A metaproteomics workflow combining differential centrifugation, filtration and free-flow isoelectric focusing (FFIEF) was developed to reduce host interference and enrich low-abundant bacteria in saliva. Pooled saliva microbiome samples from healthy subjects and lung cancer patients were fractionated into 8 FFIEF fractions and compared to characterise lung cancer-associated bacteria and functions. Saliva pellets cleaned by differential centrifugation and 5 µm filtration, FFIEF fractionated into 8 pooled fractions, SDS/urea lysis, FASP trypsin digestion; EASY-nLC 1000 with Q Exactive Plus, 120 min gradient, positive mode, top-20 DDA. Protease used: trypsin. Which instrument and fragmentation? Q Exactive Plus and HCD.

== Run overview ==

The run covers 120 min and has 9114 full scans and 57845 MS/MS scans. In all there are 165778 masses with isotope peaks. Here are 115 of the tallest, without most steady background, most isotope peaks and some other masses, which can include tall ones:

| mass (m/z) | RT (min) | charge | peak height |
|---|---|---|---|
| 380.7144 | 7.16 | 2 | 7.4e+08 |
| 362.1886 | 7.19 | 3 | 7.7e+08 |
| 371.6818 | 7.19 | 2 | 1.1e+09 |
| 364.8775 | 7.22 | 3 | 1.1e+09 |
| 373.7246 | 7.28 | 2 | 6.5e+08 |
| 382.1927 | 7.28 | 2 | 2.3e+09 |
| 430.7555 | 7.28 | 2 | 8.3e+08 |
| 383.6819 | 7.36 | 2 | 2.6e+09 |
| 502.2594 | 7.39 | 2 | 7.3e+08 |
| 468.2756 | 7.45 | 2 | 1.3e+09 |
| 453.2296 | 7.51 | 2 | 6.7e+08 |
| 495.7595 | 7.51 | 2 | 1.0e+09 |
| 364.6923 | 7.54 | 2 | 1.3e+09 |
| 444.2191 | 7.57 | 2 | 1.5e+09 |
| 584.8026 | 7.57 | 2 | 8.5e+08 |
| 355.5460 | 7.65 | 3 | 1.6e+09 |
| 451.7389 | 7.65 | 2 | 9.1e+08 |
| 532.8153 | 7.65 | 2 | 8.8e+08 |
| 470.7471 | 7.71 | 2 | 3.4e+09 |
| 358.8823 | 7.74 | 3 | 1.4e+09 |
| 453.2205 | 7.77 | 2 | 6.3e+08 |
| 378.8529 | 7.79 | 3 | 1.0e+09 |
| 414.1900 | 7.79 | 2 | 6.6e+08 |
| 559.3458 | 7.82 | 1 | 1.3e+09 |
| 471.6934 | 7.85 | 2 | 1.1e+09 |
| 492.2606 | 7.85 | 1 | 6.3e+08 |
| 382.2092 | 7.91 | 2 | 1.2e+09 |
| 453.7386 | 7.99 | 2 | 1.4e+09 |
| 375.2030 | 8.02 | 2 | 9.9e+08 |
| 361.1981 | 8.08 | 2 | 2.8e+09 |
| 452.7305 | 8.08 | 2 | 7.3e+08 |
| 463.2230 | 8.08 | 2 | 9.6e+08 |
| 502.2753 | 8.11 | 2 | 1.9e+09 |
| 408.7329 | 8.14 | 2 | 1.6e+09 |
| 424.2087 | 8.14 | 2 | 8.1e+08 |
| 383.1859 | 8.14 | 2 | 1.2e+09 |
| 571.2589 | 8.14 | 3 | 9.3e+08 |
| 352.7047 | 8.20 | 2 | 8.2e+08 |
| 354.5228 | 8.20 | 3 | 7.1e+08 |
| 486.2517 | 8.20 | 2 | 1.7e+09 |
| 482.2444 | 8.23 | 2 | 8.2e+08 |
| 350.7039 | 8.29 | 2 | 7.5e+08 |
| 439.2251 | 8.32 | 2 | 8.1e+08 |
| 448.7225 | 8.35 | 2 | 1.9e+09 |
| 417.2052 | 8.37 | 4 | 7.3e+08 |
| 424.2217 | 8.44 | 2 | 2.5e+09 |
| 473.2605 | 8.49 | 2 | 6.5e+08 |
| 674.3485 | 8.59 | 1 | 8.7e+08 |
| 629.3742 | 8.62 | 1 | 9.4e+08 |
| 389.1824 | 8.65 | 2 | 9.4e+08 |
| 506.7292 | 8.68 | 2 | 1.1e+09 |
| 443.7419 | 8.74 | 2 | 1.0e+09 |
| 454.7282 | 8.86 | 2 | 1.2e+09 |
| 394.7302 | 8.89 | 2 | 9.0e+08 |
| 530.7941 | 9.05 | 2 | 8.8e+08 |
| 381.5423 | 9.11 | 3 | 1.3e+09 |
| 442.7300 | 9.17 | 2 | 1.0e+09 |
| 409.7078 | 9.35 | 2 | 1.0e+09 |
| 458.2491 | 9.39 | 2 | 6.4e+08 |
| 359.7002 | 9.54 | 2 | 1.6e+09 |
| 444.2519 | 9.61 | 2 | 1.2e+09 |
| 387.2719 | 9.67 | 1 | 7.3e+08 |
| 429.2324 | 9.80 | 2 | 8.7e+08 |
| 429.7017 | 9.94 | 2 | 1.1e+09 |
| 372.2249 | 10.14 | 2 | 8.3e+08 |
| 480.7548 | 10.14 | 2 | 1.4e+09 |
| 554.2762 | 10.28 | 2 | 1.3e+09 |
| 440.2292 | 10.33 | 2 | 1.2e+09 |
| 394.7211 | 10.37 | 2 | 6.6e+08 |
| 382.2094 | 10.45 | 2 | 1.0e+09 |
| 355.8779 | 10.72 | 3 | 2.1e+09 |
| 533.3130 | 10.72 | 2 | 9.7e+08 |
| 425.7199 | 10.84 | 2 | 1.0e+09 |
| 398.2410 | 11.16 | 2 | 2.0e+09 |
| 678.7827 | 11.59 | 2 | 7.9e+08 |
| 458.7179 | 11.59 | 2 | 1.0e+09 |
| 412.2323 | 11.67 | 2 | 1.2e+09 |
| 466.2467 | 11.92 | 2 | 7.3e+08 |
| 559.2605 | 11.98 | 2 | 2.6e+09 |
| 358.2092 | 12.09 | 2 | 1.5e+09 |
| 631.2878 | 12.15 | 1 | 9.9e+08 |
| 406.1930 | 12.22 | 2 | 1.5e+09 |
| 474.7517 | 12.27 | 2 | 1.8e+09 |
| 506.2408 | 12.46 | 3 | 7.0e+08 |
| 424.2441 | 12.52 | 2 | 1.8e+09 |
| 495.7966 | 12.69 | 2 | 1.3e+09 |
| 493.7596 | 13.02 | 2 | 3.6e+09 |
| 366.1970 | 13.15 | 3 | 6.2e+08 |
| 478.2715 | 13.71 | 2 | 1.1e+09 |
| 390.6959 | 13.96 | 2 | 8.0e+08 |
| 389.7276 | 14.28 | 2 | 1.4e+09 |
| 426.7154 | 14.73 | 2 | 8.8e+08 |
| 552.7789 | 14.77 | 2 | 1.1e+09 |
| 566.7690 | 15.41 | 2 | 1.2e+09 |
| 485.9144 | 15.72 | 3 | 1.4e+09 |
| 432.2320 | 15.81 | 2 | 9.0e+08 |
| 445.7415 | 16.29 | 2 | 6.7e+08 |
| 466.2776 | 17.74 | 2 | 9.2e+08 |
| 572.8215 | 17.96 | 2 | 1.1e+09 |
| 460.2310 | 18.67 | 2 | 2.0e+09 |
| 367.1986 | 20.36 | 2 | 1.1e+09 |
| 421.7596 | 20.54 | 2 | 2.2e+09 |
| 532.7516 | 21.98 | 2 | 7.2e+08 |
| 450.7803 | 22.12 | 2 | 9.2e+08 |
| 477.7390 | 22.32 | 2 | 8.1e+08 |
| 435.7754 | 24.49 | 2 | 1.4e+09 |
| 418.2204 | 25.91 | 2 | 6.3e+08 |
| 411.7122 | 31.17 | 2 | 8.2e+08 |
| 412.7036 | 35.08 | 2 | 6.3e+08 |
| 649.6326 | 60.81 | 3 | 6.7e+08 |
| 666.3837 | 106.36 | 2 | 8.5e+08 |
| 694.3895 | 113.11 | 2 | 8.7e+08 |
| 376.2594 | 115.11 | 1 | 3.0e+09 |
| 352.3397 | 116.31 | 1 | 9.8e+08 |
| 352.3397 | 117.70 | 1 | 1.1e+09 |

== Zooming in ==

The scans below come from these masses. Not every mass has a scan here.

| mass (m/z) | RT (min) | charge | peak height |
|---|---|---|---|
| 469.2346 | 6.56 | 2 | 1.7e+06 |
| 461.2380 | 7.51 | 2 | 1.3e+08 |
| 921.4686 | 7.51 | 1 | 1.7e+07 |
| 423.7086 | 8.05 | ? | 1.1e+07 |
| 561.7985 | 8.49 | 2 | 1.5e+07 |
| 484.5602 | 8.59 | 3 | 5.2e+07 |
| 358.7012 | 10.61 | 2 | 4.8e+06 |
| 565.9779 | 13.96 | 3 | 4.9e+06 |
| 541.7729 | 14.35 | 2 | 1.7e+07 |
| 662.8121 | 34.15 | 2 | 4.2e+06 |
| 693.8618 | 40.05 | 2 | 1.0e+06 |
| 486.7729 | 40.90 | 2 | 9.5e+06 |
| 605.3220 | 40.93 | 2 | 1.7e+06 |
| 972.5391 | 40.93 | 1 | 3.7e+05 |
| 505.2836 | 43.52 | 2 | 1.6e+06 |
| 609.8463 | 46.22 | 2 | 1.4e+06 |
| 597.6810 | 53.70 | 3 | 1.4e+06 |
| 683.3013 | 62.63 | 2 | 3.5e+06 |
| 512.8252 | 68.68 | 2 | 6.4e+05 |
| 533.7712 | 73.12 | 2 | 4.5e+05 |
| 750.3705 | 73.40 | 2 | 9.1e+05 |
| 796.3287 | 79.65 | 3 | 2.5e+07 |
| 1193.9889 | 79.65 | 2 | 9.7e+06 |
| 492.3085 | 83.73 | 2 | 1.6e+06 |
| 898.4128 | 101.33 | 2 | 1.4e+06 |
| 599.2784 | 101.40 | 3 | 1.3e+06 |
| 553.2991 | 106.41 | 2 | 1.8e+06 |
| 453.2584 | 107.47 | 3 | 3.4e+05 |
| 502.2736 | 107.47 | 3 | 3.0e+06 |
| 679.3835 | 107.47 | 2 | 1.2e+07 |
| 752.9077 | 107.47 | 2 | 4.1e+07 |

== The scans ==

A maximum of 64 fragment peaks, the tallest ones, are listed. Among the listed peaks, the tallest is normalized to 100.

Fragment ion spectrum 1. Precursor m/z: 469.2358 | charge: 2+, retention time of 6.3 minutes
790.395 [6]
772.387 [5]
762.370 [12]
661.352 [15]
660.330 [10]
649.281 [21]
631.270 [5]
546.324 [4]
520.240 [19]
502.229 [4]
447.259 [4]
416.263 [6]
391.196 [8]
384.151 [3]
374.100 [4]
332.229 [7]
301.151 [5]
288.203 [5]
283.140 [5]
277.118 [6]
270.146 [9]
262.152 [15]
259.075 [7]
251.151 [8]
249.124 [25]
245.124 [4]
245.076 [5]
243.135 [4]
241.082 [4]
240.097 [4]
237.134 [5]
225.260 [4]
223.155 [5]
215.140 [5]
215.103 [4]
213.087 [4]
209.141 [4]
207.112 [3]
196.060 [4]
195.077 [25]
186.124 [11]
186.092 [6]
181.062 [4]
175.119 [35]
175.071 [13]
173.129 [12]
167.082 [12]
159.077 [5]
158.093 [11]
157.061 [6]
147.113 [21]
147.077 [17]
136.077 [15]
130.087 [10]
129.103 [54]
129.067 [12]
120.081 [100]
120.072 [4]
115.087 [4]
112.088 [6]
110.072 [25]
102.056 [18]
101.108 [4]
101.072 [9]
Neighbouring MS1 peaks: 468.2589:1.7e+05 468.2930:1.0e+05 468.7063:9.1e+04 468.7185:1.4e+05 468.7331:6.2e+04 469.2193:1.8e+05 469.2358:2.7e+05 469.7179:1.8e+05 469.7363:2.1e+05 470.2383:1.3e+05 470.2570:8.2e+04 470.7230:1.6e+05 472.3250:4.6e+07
Peptide candidates:
1. FEDVDGKK: almost certain, 99%
What each peak is:
* 101.108 = imm. K
* 102.056 = imm. E
* 120.081 = imm. F
* 129.103 = y1-H2O
* 130.087 = y1-NH3
* 147.113 = y1
* 249.124 = a2
* 277.118 = b2
* 301.151 = internal-DGK
* 332.229 = y3
* 447.259 = y4
* 546.324 = y5
* 661.352 = y6
* 772.387 = y7-H2O
* 790.395 = y7

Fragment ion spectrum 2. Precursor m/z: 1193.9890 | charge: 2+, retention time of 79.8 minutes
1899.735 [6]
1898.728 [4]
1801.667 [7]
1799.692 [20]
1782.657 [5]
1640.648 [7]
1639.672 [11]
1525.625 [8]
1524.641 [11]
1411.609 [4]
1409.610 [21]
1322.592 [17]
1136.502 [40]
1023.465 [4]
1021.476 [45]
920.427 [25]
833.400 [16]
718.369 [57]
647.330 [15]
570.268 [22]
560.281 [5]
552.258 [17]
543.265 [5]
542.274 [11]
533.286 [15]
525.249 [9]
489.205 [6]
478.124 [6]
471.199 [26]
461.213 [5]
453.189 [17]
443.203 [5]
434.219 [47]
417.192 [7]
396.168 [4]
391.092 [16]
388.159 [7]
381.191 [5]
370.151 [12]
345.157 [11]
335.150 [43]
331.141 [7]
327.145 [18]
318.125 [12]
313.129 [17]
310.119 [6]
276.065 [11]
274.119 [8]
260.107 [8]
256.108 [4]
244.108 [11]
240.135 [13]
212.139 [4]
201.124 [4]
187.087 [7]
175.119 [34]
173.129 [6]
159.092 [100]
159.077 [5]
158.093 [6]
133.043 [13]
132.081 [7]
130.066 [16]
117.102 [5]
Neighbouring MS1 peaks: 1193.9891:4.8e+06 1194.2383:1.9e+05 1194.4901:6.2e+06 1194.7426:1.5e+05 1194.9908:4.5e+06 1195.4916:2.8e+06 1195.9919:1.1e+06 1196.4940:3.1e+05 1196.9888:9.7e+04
Peptide candidates:
1. GSWGTVC[Carbamidomethyl]DDSWDTSDANVVC[Carbamidomethyl]R: almost certain, 99%
What each peak is:
* 133.043 = imm. C(cam)
* 158.093 = y1-NH3
* 159.077 = internal-GT
* 159.092 = imm. W
* 173.129 = internal-TV-CO
* 175.119 = y1
* 201.124 = internal-TV
* 244.108 = internal-WG
* 256.108 = internal-SW-H2O
* 260.107 = internal-VC[Carbamidomethyl]
* 274.119 = internal-SW
* 276.065 = internal-C[Carbamidomethyl]D
* 313.129 = b3-H2O
* 318.125 = y2-NH3
* 327.145 = internal-WGT-H2O
* 331.141 = b3
* 335.150 = y2
* 345.157 = internal-WGT
* 370.151 = b4-H2O
* 388.159 = b4
* 391.092 = internal-C[Carbamidomethyl]DD
* 417.192 = y3-NH3
* 434.219 = y3
* 461.213 = a5
* 471.199 = b5-H2O
* 478.124 = internal-C[Carbamidomethyl]DDS
* 489.205 = b5
* 533.286 = y4
* 570.268 = b6-H2O
* 647.330 = y5
* 718.369 = y6
* 833.400 = y7
* 920.427 = y8
* 1021.476 = y9
* 1136.502 = y10
* 1322.592 = y11
* 1409.610 = y12
* 1524.641 = y13
* 1525.625 = y13 M+1
* 1639.672 = y14
* 1640.648 = y14 M+1
* 1782.657 = y15-NH3
* 1799.692 = y15

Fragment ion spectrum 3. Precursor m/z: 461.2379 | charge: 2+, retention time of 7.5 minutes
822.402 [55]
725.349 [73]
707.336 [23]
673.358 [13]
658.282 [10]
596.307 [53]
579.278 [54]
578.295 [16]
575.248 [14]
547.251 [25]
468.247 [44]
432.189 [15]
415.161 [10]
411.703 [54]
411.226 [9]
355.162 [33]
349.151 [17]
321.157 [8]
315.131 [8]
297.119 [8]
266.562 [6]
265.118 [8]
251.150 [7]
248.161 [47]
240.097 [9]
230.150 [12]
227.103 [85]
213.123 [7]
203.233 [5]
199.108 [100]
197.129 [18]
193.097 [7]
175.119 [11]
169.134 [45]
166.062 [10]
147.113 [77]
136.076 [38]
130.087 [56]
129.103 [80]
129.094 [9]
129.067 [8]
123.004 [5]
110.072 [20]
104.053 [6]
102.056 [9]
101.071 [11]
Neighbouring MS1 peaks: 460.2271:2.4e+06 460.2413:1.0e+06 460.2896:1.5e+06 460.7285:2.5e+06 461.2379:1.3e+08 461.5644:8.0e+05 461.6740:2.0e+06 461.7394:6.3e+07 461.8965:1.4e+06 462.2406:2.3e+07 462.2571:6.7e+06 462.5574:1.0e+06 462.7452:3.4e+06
Peptide candidates:
1. VPEQGYTK: almost certain, 99%
What each peak is:
* 101.071 = imm. Q
* 102.056 = imm. E
* 129.103 = y1-H2O
* 130.087 = y1-NH3
* 136.076 = imm. Y
* 147.113 = y1
* 169.134 = a2
* 197.129 = b2
* 199.108 = internal-PE-CO
* 227.103 = internal-PE
* 230.150 = y2-H2O
* 248.161 = y2
* 265.118 = internal-YT
* 297.119 = internal-EQG-H2O
* 315.131 = internal-EQG
* 349.151 = internal-QGY
* 355.162 = internal-PEQ
* 411.226 = y3
* 411.703 = y7²⁺
* 468.247 = y4
* 575.248 = internal-PEQGY
* 578.295 = y5-H2O
* 579.278 = y5-NH3
* 596.307 = y5
* 707.336 = y6-H2O
* 725.349 = y6
* 822.402 = y7

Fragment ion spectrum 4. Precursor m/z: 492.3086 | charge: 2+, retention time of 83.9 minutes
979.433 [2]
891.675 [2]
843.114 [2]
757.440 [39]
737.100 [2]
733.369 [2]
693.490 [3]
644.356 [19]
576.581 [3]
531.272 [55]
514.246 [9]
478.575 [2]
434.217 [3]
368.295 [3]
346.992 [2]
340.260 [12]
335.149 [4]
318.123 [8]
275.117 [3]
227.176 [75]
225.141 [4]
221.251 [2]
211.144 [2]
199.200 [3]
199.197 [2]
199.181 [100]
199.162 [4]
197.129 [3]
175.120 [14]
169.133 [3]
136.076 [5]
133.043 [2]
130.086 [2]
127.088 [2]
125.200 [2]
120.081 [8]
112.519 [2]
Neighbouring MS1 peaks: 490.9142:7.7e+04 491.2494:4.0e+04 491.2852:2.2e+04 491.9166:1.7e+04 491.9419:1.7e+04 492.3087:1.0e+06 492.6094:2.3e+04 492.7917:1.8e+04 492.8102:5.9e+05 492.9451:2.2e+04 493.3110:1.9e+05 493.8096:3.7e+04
Peptide candidates:
1. LILLPVC[Carbamidomethyl]R: almost certain, 98%
What each peak is:
* 133.043 = imm. C(cam)
* 169.133 = internal-PV-CO
* 175.120 = y1
* 197.129 = internal-PV
* 199.181 = a2
* 211.144 = internal-LP
* 227.176 = b2
* 318.123 = y2-NH3
* 335.149 = y2
* 340.260 = b3
* 434.217 = y3
* 514.246 = y4-NH3
* 531.272 = y4
* 644.356 = y5
* 757.440 = y6

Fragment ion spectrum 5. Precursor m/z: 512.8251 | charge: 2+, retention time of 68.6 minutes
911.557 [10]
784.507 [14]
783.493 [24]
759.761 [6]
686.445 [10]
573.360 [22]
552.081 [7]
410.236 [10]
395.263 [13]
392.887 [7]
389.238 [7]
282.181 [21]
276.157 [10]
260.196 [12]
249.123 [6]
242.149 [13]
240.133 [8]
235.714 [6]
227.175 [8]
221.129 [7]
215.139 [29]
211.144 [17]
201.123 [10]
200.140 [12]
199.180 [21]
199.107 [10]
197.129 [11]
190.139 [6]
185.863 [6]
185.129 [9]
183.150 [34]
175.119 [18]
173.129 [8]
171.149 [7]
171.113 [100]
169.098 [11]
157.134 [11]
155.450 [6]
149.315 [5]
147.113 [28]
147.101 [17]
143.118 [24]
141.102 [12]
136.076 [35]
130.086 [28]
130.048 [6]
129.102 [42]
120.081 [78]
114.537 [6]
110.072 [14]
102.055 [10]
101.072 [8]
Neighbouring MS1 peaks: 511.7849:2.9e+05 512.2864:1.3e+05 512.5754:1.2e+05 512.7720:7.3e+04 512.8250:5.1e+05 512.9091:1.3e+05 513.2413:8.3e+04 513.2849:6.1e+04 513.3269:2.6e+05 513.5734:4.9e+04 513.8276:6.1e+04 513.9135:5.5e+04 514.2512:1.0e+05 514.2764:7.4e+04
Peptide candidates:
1. IGAPIAIIEK: almost certain, 99%
What each peak is:
* 102.055 = imm. E
* 129.102 = y1-H2O
* 130.086 = y1-NH3
* 143.118 = a2
* 147.113 = y1
* 171.113 = b2
* 242.149 = b3
* 276.157 = y2
* 282.181 = internal-API
* 389.238 = y3
* 395.263 = internal-PIAI
* 573.360 = y5
* 686.445 = y6
* 783.493 = y7
* 784.507 = y7 M+1
* 911.557 = y9

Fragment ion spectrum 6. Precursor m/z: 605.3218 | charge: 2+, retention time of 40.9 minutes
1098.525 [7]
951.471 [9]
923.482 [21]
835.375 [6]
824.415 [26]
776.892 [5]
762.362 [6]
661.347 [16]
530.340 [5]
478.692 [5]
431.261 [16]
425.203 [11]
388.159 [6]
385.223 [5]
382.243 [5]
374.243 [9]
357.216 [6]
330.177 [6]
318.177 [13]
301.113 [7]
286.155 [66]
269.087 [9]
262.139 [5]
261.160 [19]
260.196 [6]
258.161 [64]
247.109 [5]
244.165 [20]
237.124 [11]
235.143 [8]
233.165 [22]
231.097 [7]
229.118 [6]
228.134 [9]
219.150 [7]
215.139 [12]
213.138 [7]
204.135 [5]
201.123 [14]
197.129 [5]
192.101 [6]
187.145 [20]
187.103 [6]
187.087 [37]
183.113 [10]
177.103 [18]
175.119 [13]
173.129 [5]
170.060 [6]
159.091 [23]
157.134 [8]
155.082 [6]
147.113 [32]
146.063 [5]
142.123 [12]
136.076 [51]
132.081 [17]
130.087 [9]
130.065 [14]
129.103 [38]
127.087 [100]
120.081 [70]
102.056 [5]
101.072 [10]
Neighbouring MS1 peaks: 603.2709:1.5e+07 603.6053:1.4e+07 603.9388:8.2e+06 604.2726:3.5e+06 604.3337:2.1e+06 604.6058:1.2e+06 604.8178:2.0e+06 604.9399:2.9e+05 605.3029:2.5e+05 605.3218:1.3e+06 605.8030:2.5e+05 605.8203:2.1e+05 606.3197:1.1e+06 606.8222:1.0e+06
Peptide candidates:
1. VWVYTEGNIK via the M+1 peak: almost certain, 99%
What each peak is:
* 102.056 = imm. E
* 129.103 = y1-H2O
* 130.087 = y1-NH3
* 136.076 = imm. Y
* 147.113 = y1
* 159.091 = imm. W
* 258.161 = a2
* 260.196 = y2
* 286.155 = b2
* 301.113 = internal-EGN
* 374.243 = y3
* 385.223 = b3
* 431.261 = y4
* 661.347 = y6
* 824.415 = y7
* 923.482 = y8

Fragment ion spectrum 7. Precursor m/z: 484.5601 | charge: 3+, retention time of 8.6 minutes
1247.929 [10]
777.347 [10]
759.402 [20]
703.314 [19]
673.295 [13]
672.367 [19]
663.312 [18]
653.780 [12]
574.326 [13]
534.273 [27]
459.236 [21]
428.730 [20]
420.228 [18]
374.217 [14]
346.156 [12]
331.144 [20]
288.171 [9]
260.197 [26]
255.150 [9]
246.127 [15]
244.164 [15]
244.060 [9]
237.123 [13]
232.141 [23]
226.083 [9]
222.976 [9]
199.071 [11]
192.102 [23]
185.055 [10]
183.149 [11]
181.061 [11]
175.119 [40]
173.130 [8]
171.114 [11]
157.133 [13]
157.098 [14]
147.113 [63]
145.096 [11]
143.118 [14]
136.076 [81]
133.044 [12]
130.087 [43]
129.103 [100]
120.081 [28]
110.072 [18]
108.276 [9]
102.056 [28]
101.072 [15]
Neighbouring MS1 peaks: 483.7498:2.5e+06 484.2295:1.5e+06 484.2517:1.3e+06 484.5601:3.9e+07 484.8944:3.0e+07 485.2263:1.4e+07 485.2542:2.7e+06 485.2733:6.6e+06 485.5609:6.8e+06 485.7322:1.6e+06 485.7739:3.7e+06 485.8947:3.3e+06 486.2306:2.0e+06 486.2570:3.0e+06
Peptide candidates:
1. KC[Carbamidomethyl]GLTDNENC[Carbamidomethyl]LK: almost certain, 99%
What each peak is:
* 102.056 = imm. E
* 129.103 = y1-H2O
* 130.087 = y1-NH3
* 133.044 = imm. C(cam)
* 147.113 = y1
* 260.197 = y2
* 331.144 = internal-C[Carbamidomethyl]GL
* 346.156 = b3
* 420.228 = y3
* 459.236 = b4
* 534.273 = y4
* 653.780 = y11-NH3²⁺
* 663.312 = y5
* 777.347 = y6

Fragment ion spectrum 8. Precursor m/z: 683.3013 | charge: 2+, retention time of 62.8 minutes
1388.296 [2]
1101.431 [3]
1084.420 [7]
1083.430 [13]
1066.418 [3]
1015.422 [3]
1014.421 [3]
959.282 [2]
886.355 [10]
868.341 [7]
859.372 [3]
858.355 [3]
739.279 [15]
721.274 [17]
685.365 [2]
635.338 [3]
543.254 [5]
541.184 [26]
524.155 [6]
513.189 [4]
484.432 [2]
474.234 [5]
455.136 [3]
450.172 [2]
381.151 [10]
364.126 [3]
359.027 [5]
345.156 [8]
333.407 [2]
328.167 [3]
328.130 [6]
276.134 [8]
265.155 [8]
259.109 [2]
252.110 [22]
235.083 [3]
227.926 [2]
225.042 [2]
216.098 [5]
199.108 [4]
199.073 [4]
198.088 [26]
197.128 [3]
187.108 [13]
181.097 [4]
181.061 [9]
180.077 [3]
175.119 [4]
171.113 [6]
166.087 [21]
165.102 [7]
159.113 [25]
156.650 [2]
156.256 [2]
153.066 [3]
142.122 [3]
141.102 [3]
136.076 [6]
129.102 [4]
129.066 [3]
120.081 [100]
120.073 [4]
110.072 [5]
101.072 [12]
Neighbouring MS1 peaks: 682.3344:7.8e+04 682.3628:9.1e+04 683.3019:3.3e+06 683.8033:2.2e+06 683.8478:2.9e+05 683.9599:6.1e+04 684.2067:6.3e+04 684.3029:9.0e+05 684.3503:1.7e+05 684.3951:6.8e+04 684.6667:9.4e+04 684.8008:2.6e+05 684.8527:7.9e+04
Peptide candidates:
1. NHEC[Carbamidomethyl]PTFQSVF: almost certain, 99%
What each peak is:
* 101.072 = imm. Q
* 110.072 = imm. H
* 120.081 = imm. F
* 159.113 = internal-SV-CO
* 166.087 = y1
* 171.113 = internal-PT-CO
* 181.097 = internal-PT-H2O
* 187.108 = internal-SV
* 198.088 = internal-QS-H2O
* 199.108 = internal-PT
* 216.098 = internal-QS
* 235.083 = b2-NH3
* 252.110 = b2
* 265.155 = y2
* 276.134 = internal-FQ
* 364.126 = b3-NH3
* 381.151 = b3
* 474.234 = internal-PTFQ
* 513.189 = a4
* 524.155 = b4-NH3
* 541.184 = b4
* 721.274 = b6-H2O
* 739.279 = b6
* 858.355 = a7
* 859.372 = a7 M+1
* 868.341 = b7-H2O
* 886.355 = b7
* 1014.421 = b8
* 1015.422 = b8 M+1
* 1083.430 = b9-H2O
* 1084.420 = b9-NH3
* 1101.431 = b9

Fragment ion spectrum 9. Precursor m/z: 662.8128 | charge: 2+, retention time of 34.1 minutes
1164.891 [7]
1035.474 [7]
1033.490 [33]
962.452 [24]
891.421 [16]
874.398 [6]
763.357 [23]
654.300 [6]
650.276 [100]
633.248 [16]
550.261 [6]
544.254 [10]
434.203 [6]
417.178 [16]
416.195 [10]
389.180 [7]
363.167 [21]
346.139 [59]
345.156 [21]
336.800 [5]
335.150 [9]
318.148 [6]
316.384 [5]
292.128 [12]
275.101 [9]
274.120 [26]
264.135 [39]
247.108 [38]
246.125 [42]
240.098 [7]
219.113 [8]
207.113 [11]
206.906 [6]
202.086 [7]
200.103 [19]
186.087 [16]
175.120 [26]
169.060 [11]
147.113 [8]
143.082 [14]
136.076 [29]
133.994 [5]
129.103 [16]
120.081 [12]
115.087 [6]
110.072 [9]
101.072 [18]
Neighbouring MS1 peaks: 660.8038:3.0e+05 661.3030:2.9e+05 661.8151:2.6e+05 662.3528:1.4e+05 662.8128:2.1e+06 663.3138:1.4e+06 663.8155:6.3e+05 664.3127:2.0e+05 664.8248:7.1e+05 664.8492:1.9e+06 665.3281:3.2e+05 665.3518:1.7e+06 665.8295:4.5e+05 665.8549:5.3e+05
Peptide candidates:
1. QYAAQLPSMC[Carbamidomethyl]R: almost certain, 99%
What each peak is:
* 101.072 = a1
* 115.087 = internal-AA-CO
* 136.076 = imm. Y
* 143.082 = internal-AA
* 175.120 = y1
* 200.103 = internal-AQ
* 264.135 = a2
* 274.120 = b2-H2O
* 275.101 = b2-NH3
* 292.128 = b2
* 335.150 = y2
* 345.156 = b3-H2O
* 346.139 = b3-NH3
* 363.167 = b3
* 416.195 = b4-H2O
* 417.178 = b4-NH3
* 434.203 = b4
* 544.254 = b5-H2O
* 633.248 = y5-NH3
* 650.276 = y5
* 654.300 = prec-NH3²⁺
* 763.357 = y6
* 874.398 = y7-NH3
* 891.421 = y7
* 962.452 = y8
* 1033.490 = y9

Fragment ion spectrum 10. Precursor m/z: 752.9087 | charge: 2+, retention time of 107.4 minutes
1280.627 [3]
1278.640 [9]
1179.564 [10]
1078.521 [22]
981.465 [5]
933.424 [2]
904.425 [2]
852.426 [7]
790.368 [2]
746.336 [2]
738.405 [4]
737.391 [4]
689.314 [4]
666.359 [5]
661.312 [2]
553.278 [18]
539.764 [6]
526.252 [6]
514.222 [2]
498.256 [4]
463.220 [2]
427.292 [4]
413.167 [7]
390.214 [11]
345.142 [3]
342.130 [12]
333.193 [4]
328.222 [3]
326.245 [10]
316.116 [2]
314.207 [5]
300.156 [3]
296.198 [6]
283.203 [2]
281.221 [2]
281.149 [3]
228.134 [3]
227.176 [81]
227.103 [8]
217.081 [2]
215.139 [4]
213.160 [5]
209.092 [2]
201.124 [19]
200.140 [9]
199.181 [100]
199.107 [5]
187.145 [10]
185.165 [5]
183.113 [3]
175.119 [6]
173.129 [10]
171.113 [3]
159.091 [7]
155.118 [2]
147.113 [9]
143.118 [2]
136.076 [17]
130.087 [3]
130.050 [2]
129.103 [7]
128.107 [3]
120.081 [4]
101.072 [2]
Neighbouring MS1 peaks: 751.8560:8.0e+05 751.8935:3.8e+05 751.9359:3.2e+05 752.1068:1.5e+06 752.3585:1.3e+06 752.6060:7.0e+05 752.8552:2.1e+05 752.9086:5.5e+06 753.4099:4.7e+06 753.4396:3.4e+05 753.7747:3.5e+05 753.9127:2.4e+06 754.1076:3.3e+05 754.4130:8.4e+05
Peptide candidates:
1. IIVTPEDALYGWK: almost certain, 99%
What each peak is:
* 129.103 = y1-H2O
* 130.087 = y1-NH3
* 136.076 = imm. Y
* 147.113 = y1
* 159.091 = imm. W
* 171.113 = internal-TP-CO
* 173.129 = internal-VT-CO
* 183.113 = internal-VT-H2O
* 185.165 = internal-IV-CO
* 199.107 = internal-TP
* 199.181 = a2
* 201.124 = internal-VT
* 209.092 = internal-PE-H2O
* 213.160 = internal-IV
* 227.103 = internal-PE
* 227.176 = b2
* 296.198 = internal-IVT-H2O
* 300.156 = internal-DAL
* 314.207 = internal-IVT
* 316.116 = internal-EDA
* 326.245 = b3
* 333.193 = y2
* 342.130 = internal-PED
* 390.214 = y3
* 413.167 = internal-PEDA
* 427.292 = b4
* 463.220 = internal-DALY
* 526.252 = internal-PEDAL
* 539.764 = y9²⁺
* 553.278 = y4
* 666.359 = y5
* 689.314 = internal-PEDALY
* 852.426 = y7
* 981.465 = y8
* 1078.521 = y9
* 1179.564 = y10
* 1278.640 = y11

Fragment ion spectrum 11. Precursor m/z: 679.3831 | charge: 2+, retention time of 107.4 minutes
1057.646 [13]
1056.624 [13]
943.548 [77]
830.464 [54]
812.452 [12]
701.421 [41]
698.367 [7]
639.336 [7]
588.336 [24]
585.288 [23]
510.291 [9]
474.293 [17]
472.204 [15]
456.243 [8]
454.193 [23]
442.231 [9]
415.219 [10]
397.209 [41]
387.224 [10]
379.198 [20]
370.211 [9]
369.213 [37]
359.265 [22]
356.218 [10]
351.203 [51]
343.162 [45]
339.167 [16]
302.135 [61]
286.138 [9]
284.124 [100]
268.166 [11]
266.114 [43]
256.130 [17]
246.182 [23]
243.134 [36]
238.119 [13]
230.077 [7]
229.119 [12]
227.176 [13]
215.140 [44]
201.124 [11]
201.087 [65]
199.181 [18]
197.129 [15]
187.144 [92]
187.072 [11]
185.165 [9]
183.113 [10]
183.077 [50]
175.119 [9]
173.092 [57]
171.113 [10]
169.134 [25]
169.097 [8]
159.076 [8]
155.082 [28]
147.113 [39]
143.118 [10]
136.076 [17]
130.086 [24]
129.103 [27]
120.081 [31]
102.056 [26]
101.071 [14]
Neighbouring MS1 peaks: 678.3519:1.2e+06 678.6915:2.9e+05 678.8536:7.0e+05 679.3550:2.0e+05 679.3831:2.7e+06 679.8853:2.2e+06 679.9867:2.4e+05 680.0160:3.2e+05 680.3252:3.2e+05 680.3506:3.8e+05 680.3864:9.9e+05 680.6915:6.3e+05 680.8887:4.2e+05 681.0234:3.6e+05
Peptide candidates:
1. EATILELNDLVK: almost certain, 99%
What each peak is:
* 102.056 = a1
* 129.103 = y1-H2O
* 130.086 = y1-NH3
* 147.113 = y1
* 173.092 = a2
* 183.077 = b2-H2O
* 187.144 = internal-TI-CO
* 197.129 = internal-TI-H2O
* 199.181 = internal-IL-CO
* 201.087 = b2
* 201.124 = internal-DL-CO
* 215.140 = internal-TI
* 227.176 = internal-IL
* 229.119 = internal-DL
* 230.077 = internal-ND
* 243.134 = internal-LE
* 246.182 = y2
* 284.124 = b3-H2O
* 302.135 = b3
* 343.162 = internal-LND
* 356.218 = internal-ILE
* 359.265 = y3
* 387.224 = a4
* 397.209 = b4-H2O
* 415.219 = b4
* 442.231 = internal-NDLV
* 456.243 = internal-LNDL
* 472.204 = internal-ELND
* 474.293 = y4
* 510.291 = b5-H2O
* 588.336 = y5
* 639.336 = b6-H2O
* 701.421 = y6
* 812.452 = y7-H2O
* 830.464 = y7
* 943.548 = y8
* 1056.624 = y9
* 1057.646 = y9 M+1

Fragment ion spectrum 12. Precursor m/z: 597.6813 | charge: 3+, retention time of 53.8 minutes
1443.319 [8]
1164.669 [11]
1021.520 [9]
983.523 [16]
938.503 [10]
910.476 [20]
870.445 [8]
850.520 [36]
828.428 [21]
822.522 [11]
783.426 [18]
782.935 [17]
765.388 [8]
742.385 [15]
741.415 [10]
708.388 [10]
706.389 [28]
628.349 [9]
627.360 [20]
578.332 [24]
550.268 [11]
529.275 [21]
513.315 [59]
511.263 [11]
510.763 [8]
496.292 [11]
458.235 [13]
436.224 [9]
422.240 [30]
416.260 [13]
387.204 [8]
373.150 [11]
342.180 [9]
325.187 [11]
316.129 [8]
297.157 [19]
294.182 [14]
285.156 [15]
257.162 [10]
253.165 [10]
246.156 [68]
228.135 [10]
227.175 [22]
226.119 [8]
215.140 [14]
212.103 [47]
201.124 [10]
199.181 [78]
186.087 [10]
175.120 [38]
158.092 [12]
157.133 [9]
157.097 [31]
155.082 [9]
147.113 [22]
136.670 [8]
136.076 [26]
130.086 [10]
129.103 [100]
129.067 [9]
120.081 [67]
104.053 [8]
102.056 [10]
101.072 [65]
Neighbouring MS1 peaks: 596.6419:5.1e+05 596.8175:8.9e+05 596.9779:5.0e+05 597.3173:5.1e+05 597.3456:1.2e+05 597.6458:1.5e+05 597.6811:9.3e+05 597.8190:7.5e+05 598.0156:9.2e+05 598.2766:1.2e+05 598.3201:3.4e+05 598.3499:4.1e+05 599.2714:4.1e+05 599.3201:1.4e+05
Peptide candidates:
1. IILRPQEISNNPGIAR: almost certain, 99%
What each peak is:
* 101.072 = imm. Q
* 102.056 = imm. E
* 158.092 = y1-NH3
* 175.120 = y1
* 199.181 = a2
* 227.175 = b2
* 246.156 = y2
* 257.162 = y5²⁺
* 316.129 = internal-SNN
* 416.260 = y4
* 496.292 = y5-NH3
* 511.263 = internal-RPQE
* 513.315 = y5
* 627.360 = y6
* 708.388 = b13-NH3²⁺
* 741.415 = y7
* 782.935 = y14²⁺
* 783.426 = y14²⁺ M+1
* 822.522 = a7
* 828.428 = y8
* 850.520 = b7
* 1164.669 = b10

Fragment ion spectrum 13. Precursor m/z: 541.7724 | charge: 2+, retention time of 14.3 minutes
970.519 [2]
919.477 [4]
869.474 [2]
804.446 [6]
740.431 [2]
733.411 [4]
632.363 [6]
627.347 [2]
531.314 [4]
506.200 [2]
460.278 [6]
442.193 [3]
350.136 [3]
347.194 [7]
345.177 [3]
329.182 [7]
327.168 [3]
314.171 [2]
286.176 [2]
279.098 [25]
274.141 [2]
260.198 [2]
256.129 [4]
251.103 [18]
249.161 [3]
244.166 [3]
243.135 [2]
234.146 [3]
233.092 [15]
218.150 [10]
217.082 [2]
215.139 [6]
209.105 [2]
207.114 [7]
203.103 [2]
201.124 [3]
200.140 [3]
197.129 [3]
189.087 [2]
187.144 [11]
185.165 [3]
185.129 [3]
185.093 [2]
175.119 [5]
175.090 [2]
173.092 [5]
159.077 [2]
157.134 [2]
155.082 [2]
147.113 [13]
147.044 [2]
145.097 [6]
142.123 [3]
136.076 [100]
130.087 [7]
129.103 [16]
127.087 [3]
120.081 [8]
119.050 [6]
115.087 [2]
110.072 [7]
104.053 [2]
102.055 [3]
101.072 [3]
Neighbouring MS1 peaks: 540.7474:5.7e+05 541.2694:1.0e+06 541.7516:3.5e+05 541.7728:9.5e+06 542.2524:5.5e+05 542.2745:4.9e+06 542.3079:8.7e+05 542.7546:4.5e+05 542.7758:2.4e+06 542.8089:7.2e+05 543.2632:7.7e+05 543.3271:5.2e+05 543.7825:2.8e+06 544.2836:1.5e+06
Peptide candidates:
1. YDATTAIEAK: almost certain, 99%
What each peak is:
* 102.055 = imm. E
* 129.103 = y1-H2O
* 130.087 = y1-NH3
* 136.076 = imm. Y
* 145.097 = internal-AT-CO
* 147.113 = y1
* 155.082 = internal-AT-H2O
* 157.134 = internal-AI-CO
* 173.092 = internal-AT
* 185.093 = internal-TT-H2O
* 185.129 = internal-AI
* 200.140 = y2-H2O
* 201.124 = y2-NH3
* 203.103 = internal-TT
* 215.139 = internal-IE-CO
* 218.150 = y2
* 243.135 = internal-IE
* 251.103 = a2
* 256.129 = internal-ATT-H2O
* 274.141 = internal-ATT
* 279.098 = b2
* 286.176 = internal-TAI
* 314.171 = internal-AIE
* 329.182 = y3-H2O
* 345.177 = internal-ATTA
* 347.194 = y3
* 350.136 = b3
* 460.278 = y4
* 531.314 = y5
* 632.363 = y6
* 733.411 = y7
* 804.446 = y8
* 919.477 = y9

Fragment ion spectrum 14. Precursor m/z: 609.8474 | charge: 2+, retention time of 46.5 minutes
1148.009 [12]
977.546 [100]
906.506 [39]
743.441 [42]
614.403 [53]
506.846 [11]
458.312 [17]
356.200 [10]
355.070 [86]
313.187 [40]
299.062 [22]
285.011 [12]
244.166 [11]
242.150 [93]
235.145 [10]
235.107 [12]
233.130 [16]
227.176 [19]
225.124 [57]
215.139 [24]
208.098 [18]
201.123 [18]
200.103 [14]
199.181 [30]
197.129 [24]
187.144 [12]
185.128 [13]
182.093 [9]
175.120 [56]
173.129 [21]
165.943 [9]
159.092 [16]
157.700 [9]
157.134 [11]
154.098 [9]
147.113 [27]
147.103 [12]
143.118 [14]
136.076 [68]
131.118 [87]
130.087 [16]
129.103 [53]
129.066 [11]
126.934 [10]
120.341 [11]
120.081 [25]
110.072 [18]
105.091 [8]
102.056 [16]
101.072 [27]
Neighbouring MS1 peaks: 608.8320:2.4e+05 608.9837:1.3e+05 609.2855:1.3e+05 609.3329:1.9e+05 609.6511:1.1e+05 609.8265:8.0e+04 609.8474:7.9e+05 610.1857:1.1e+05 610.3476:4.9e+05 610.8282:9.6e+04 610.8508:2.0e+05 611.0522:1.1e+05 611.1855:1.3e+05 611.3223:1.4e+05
Peptide candidates:
1. LQAYEGVVIAR: almost certain, 99%
What each peak is:
* 101.072 = imm. Q
* 102.056 = imm. E
* 136.076 = imm. Y
* 157.134 = internal-IA-CO
* 175.120 = y1
* 185.128 = internal-IA
* 200.103 = internal-QA
* 225.124 = b2-NH3
* 235.107 = internal-AY
* 242.150 = b2
* 313.187 = b3
* 458.312 = y4
* 614.403 = y6
* 743.441 = y7
* 906.506 = y8
* 977.546 = y9

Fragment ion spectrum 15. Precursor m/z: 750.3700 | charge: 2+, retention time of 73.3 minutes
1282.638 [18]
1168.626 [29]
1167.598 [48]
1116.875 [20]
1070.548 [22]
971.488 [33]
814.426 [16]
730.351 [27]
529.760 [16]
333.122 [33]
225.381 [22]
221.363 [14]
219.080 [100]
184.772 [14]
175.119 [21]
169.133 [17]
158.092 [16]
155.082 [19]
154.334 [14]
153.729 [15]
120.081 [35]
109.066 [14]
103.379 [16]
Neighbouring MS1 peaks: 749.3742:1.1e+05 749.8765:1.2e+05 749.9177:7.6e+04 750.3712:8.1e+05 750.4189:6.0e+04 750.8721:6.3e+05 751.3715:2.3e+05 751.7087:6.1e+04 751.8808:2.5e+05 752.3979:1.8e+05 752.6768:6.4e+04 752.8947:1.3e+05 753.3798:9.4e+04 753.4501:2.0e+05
Peptide candidates:
1. M[Oxidation]ANPVQLGSTYFR: almost certain, 99%
What each peak is:
* 120.081 = imm. F
* 155.082 = b2-CH4SO
* 158.092 = y1-NH3
* 175.119 = y1
* 219.080 = b2
* 333.122 = b3
* 730.351 = y6
* 971.488 = y8
* 1070.548 = y9
* 1167.598 = y10

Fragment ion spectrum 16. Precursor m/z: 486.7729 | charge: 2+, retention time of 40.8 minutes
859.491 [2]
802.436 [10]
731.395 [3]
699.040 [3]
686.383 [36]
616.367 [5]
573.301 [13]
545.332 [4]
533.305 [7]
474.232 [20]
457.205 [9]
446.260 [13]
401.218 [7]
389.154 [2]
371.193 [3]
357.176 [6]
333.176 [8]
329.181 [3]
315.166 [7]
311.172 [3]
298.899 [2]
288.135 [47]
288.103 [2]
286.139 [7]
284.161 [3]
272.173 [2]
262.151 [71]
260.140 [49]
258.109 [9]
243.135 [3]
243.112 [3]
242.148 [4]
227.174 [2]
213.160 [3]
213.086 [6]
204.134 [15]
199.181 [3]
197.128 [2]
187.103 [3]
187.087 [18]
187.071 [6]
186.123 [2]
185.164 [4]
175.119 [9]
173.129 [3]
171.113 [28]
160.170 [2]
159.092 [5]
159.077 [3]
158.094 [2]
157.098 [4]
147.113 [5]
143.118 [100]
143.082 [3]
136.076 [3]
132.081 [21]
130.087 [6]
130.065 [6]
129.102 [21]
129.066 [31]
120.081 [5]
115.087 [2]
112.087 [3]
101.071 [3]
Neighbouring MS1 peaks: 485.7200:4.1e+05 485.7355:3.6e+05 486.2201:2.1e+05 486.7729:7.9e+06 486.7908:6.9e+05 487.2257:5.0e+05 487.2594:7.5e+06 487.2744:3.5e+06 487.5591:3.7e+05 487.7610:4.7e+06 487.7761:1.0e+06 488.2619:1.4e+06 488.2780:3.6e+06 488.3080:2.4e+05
Peptide candidates:
1. GIADAVLEGK: almost certain, 99%
What each peak is:
* 129.102 = y1-H2O
* 130.087 = y1-NH3
* 143.118 = a2
* 147.113 = y1
* 171.113 = b2
* 186.123 = y2-H2O
* 204.134 = y2
* 242.148 = b3
* 258.109 = internal-ADA
* 286.139 = internal-DAV
* 315.166 = y3-H2O
* 329.181 = a4
* 333.176 = y3
* 357.176 = b4
* 371.193 = internal-IADA
* 446.260 = y4
* 545.332 = y5
* 616.367 = y6
* 731.395 = y7
* 802.436 = y8

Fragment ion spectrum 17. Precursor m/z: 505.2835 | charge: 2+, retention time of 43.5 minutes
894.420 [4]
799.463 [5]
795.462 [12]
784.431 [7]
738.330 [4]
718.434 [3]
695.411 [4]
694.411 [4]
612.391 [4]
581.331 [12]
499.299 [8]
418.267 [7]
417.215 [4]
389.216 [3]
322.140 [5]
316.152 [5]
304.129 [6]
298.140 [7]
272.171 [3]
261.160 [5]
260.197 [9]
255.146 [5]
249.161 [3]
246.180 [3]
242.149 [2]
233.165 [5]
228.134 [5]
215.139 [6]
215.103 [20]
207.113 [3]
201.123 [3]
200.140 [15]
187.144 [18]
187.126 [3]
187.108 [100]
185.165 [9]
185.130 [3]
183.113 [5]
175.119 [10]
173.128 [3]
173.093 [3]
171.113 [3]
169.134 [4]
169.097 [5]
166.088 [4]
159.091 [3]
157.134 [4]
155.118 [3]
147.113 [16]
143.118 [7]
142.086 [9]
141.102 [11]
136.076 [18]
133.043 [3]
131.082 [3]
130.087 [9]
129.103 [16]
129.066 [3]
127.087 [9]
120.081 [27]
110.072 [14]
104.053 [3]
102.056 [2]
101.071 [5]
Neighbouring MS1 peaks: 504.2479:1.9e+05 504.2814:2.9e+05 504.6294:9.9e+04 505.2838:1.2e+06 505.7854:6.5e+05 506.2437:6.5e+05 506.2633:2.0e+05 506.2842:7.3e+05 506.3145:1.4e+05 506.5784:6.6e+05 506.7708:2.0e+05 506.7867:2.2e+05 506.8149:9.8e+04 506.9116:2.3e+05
Peptide candidates:
1. DVTLYGTIK: almost certain, 99%
What each peak is:
* 129.103 = y1-H2O
* 130.087 = y1-NH3
* 136.076 = imm. Y
* 147.113 = y1
* 187.108 = a2
* 187.144 = internal-TL-CO
* 201.123 = y4-NH3²⁺
* 215.103 = b2
* 215.139 = internal-TL
* 260.197 = y2
* 298.140 = b3-H2O
* 304.129 = internal-YGT-H2O
* 316.152 = b3
* 322.140 = internal-YGT
* 418.267 = y4
* 581.331 = y5
* 694.411 = y6
* 795.462 = y7

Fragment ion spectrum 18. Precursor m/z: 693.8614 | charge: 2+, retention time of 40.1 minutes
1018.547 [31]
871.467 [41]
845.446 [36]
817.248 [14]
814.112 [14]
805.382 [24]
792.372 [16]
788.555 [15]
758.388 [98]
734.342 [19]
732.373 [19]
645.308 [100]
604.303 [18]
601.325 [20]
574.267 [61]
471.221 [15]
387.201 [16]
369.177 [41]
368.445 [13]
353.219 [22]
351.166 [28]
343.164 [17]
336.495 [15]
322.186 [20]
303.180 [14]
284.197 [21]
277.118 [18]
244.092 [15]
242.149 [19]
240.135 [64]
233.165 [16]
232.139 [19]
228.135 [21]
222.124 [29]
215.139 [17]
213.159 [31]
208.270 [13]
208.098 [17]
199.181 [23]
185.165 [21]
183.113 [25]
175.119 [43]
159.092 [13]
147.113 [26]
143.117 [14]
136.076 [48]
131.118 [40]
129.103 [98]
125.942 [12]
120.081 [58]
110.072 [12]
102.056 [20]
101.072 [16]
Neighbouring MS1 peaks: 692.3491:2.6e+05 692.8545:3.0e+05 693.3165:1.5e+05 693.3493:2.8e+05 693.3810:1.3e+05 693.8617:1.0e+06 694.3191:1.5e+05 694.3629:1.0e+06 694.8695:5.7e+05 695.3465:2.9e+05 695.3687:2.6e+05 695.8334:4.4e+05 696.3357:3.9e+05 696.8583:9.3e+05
Peptide candidates:
1. [Gln->pyro-Glu]-QKEFLLAGNNNR: almost certain, 99%
What each peak is:
* 101.072 = imm. Q
* 102.056 = imm. E
* 120.081 = imm. F
* 175.119 = y1
* 222.124 = b2-H2O
* 240.135 = b2
* 242.149 = internal-LAG
* 351.166 = b3-H2O
* 369.177 = b3
* 574.267 = y5
* 645.308 = y6
* 758.388 = y7
* 871.467 = y8
* 1018.547 = y9

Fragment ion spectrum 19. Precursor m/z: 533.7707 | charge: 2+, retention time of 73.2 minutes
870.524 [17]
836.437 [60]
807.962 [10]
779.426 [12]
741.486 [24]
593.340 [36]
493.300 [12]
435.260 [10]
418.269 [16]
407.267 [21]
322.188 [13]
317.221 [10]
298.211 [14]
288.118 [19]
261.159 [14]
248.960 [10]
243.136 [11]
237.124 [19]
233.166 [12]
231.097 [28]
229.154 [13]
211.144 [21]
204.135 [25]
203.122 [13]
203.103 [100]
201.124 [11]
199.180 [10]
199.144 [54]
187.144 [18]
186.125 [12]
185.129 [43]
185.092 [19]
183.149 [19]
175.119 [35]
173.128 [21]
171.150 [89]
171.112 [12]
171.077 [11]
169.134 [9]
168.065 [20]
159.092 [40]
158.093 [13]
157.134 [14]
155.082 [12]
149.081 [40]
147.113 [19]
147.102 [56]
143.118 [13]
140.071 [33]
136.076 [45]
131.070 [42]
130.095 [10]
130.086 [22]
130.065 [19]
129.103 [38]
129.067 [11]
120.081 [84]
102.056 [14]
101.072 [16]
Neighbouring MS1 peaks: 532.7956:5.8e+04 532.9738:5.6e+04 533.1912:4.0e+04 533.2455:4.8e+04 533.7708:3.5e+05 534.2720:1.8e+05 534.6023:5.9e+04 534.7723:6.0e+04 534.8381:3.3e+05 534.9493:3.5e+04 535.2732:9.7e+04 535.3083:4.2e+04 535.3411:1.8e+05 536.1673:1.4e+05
Peptide candidates:
1. TEGWTGLFR: almost certain, 99%
What each peak is:
* 102.056 = imm. E
* 120.081 = imm. F
* 158.093 = y1-NH3
* 159.092 = imm. W
* 175.119 = y1
* 203.103 = a2
* 231.097 = b2
* 288.118 = b3
* 322.188 = y2
* 593.340 = y5
* 779.426 = y6
* 836.437 = y7

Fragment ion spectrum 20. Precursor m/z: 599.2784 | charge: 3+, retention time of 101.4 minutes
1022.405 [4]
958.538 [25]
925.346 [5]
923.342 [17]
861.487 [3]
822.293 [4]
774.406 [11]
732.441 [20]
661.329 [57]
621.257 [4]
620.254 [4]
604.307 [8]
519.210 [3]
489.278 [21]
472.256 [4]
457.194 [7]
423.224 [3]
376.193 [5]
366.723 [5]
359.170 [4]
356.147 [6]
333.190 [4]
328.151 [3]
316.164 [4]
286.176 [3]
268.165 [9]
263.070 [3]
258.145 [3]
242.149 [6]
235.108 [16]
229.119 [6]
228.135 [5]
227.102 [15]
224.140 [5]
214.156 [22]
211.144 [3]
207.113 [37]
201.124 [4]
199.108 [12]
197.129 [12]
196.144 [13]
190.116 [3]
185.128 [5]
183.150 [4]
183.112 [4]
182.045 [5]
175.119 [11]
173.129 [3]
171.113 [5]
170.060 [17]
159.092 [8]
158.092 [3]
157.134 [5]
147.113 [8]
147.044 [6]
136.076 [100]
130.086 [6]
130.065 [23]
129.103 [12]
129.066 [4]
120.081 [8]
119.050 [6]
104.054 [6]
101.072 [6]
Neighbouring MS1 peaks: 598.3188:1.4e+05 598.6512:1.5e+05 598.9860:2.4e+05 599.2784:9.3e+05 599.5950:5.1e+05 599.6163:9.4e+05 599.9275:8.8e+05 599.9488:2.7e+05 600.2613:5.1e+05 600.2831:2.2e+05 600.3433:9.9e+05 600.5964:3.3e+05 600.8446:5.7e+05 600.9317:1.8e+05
Peptide candidates:
1. TPEEFM[Oxidation]GDVIGDLNSR: almost certain, 99%
What each peak is:
* 104.054 = imm. M
* 120.081 = imm. F
* 158.092 = y1-NH3
* 171.113 = a2
* 175.119 = y1
* 199.108 = b2
* 328.151 = b3
* 356.147 = internal-PEE
* 359.170 = y3-NH3
* 376.193 = y3
* 457.194 = b4
* 472.256 = y4-NH3
* 489.278 = y4
* 604.307 = y5
* 661.329 = y6
* 774.406 = y7
* 923.342 = b8
* 1022.405 = b9

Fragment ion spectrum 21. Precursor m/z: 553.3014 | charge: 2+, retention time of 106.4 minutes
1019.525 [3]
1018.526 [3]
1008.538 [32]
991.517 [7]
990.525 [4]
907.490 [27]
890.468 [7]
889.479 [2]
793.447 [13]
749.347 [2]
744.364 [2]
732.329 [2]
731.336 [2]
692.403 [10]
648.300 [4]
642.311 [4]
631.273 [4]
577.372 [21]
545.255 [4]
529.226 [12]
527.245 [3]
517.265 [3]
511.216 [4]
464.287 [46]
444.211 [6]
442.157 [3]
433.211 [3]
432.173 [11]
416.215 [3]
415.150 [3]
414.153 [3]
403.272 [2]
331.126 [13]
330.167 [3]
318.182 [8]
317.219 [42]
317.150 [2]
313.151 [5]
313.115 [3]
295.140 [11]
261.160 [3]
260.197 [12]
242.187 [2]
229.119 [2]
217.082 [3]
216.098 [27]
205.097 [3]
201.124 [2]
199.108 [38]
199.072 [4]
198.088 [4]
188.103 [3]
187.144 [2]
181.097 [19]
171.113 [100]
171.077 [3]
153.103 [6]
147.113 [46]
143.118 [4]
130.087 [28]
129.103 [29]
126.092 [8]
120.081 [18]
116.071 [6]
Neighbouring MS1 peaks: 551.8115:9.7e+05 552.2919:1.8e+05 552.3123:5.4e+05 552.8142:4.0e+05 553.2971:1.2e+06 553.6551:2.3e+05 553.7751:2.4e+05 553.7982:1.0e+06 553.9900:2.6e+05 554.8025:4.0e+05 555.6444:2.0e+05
Peptide candidates:
1. PTNTDIFGLK: almost certain, 99%
What each peak is:
* 120.081 = imm. F
* 129.103 = y1-H2O
* 130.087 = y1-NH3
* 147.113 = y1
* 171.113 = a2
* 181.097 = b2-H2O
* 188.103 = internal-TN-CO
* 198.088 = internal-TN-H2O
* 199.072 = internal-TD-H2O
* 199.108 = b2
* 201.124 = internal-DI-CO
* 205.097 = internal-FG
* 216.098 = internal-TN
* 217.082 = internal-TD
* 229.119 = internal-DI
* 242.187 = y2-H2O
* 260.197 = y2
* 261.160 = internal-IF
* 295.140 = b3-H2O
* 313.115 = internal-NTD-H2O
* 313.151 = b3
* 317.150 = internal-TNT
* 317.219 = y3
* 318.182 = internal-IFG
* 330.167 = internal-TDI
* 331.126 = internal-NTD
* 432.173 = internal-TNTD
* 433.211 = internal-DIFG
* 444.211 = internal-NTDI
* 464.287 = y4
* 511.216 = b5-H2O
* 529.226 = b5
* 577.372 = y5
* 642.311 = b6
* 692.403 = y6
* 793.447 = y7
* 889.479 = y8-H2O
* 890.468 = y8-NH3
* 907.490 = y8
* 990.525 = y9-H2O
* 991.517 = y9-NH3
* 1008.538 = y9

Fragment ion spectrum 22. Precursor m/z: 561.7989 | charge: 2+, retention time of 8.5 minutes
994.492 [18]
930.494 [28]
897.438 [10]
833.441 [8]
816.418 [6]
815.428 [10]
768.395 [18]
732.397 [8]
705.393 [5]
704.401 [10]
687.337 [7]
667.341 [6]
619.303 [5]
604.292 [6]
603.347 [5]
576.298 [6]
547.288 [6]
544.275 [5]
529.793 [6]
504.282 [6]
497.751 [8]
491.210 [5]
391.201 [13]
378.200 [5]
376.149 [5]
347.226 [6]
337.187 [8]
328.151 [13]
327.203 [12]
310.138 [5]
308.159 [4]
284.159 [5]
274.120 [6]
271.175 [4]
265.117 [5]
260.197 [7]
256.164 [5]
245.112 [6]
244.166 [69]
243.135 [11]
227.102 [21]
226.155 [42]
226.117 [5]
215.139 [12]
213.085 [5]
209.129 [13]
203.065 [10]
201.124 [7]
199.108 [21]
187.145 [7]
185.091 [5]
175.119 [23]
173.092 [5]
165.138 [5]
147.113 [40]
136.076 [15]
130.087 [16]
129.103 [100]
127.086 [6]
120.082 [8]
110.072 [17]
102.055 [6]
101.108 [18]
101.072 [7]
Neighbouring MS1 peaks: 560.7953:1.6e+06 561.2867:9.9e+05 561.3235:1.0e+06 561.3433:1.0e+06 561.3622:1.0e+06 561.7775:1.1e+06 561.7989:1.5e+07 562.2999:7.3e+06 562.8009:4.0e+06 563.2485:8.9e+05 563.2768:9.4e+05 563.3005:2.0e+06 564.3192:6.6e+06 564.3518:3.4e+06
Peptide candidates:
1. KPETYLM[Oxidation]PK: almost certain, 99%
What each peak is:
* 101.108 = a1
* 102.055 = imm. E
* 129.103 = y1-H2O
* 130.087 = y1-NH3
* 136.076 = imm. Y
* 147.113 = y1
* 199.108 = internal-PE-CO
* 209.129 = b2-NH3
* 226.155 = b2
* 227.102 = internal-PE
* 244.166 = y2
* 265.117 = internal-TY
* 310.138 = internal-PET-H2O
* 327.203 = a3
* 328.151 = internal-PET
* 337.187 = b3-H2O
* 378.200 = internal-TYL
* 391.201 = y3
* 491.210 = internal-PETY
* 497.751 = y8²⁺
* 504.282 = y4
* 529.793 = prec-CH4SO²⁺
* 603.347 = y5-CH4SO
* 604.292 = internal-PETYL
* 619.303 = b5
* 667.341 = y5
* 704.401 = a6
* 705.393 = a6 M+1
* 732.397 = b6
* 768.395 = y6
* 815.428 = b7-CH4SO
* 816.418 = b7-CH4SO M+1
* 833.441 = y7-CH4SO
* 897.438 = y7
* 930.494 = y8-CH4SO
* 994.492 = y8

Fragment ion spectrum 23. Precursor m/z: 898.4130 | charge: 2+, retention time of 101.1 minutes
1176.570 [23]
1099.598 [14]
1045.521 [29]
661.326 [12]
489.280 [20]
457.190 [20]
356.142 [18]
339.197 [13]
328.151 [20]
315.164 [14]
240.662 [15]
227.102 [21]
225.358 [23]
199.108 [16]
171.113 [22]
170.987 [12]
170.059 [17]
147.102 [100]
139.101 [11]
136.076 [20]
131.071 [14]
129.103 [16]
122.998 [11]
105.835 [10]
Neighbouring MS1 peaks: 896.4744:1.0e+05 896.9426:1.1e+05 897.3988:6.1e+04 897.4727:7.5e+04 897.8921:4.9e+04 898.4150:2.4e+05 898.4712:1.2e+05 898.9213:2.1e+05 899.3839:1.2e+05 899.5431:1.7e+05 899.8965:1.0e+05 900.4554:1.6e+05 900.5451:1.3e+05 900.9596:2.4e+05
Same neutral mass as scan 20, at another charge and at about the same time. Recurring here: that scan's b2, b3, b4, y4 and y6.
Peptide candidates:
1. TPEEFM[Oxidation]GDVIGDLNSR: highly likely, 90%
What each peak is:
* 171.113 = a2
* 199.108 = b2
* 315.164 = internal-LNS
* 328.151 = b3
* 356.142 = internal-PEE
* 457.190 = b4
* 489.280 = y4
* 661.326 = y6
* 1045.521 = y10

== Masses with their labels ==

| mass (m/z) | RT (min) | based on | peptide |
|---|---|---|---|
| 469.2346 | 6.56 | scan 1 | FEDVDGKK |
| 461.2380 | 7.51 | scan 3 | VPEQGYTK |
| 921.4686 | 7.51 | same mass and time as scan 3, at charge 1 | VPEQGYTK |
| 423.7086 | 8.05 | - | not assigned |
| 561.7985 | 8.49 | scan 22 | KPETYLM[Oxidation]PK |
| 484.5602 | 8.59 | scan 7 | KC[Carbamidomethyl]GLTDNENC[Carbamidomethyl]LK |
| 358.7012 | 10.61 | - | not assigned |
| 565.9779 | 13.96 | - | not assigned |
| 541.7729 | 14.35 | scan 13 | YDATTAIEAK |
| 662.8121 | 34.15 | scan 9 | QYAAQLPSMC[Carbamidomethyl]R |
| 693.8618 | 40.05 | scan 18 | [Gln->pyro-Glu]-QKEFLLAGNNNR |
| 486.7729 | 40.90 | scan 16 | GIADAVLEGK |
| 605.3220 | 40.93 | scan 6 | VWVYTEGNIK via the M+1 peak |
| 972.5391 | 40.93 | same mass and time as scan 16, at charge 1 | GIADAVLEGK |
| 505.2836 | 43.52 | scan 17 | DVTLYGTIK |
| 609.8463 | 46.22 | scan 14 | LQAYEGVVIAR |
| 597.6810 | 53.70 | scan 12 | IILRPQEISNNPGIAR |
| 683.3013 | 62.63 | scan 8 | NHEC[Carbamidomethyl]PTFQSVF |
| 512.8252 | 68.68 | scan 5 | IGAPIAIIEK |
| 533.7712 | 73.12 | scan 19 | TEGWTGLFR |
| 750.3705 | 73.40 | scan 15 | M[Oxidation]ANPVQLGSTYFR |
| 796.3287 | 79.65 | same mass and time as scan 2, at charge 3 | GSWGTVC[Carbamidomethyl]DDSWDTSDANVVC[Carbamidomethyl]R |
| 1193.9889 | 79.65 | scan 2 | GSWGTVC[Carbamidomethyl]DDSWDTSDANVVC[Carbamidomethyl]R |
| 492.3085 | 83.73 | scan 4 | LILLPVC[Carbamidomethyl]R |
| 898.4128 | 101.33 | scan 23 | TPEEFM[Oxidation]GDVIGDLNSR |
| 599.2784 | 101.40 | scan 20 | TPEEFM[Oxidation]GDVIGDLNSR |
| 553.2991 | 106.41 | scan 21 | PTNTDIFGLK |
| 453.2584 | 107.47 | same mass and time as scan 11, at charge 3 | EATILELNDLVK |
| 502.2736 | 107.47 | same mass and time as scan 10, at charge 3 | IIVTPEDALYGWK |
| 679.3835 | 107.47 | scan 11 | EATILELNDLVK |
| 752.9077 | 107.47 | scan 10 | IIVTPEDALYGWK |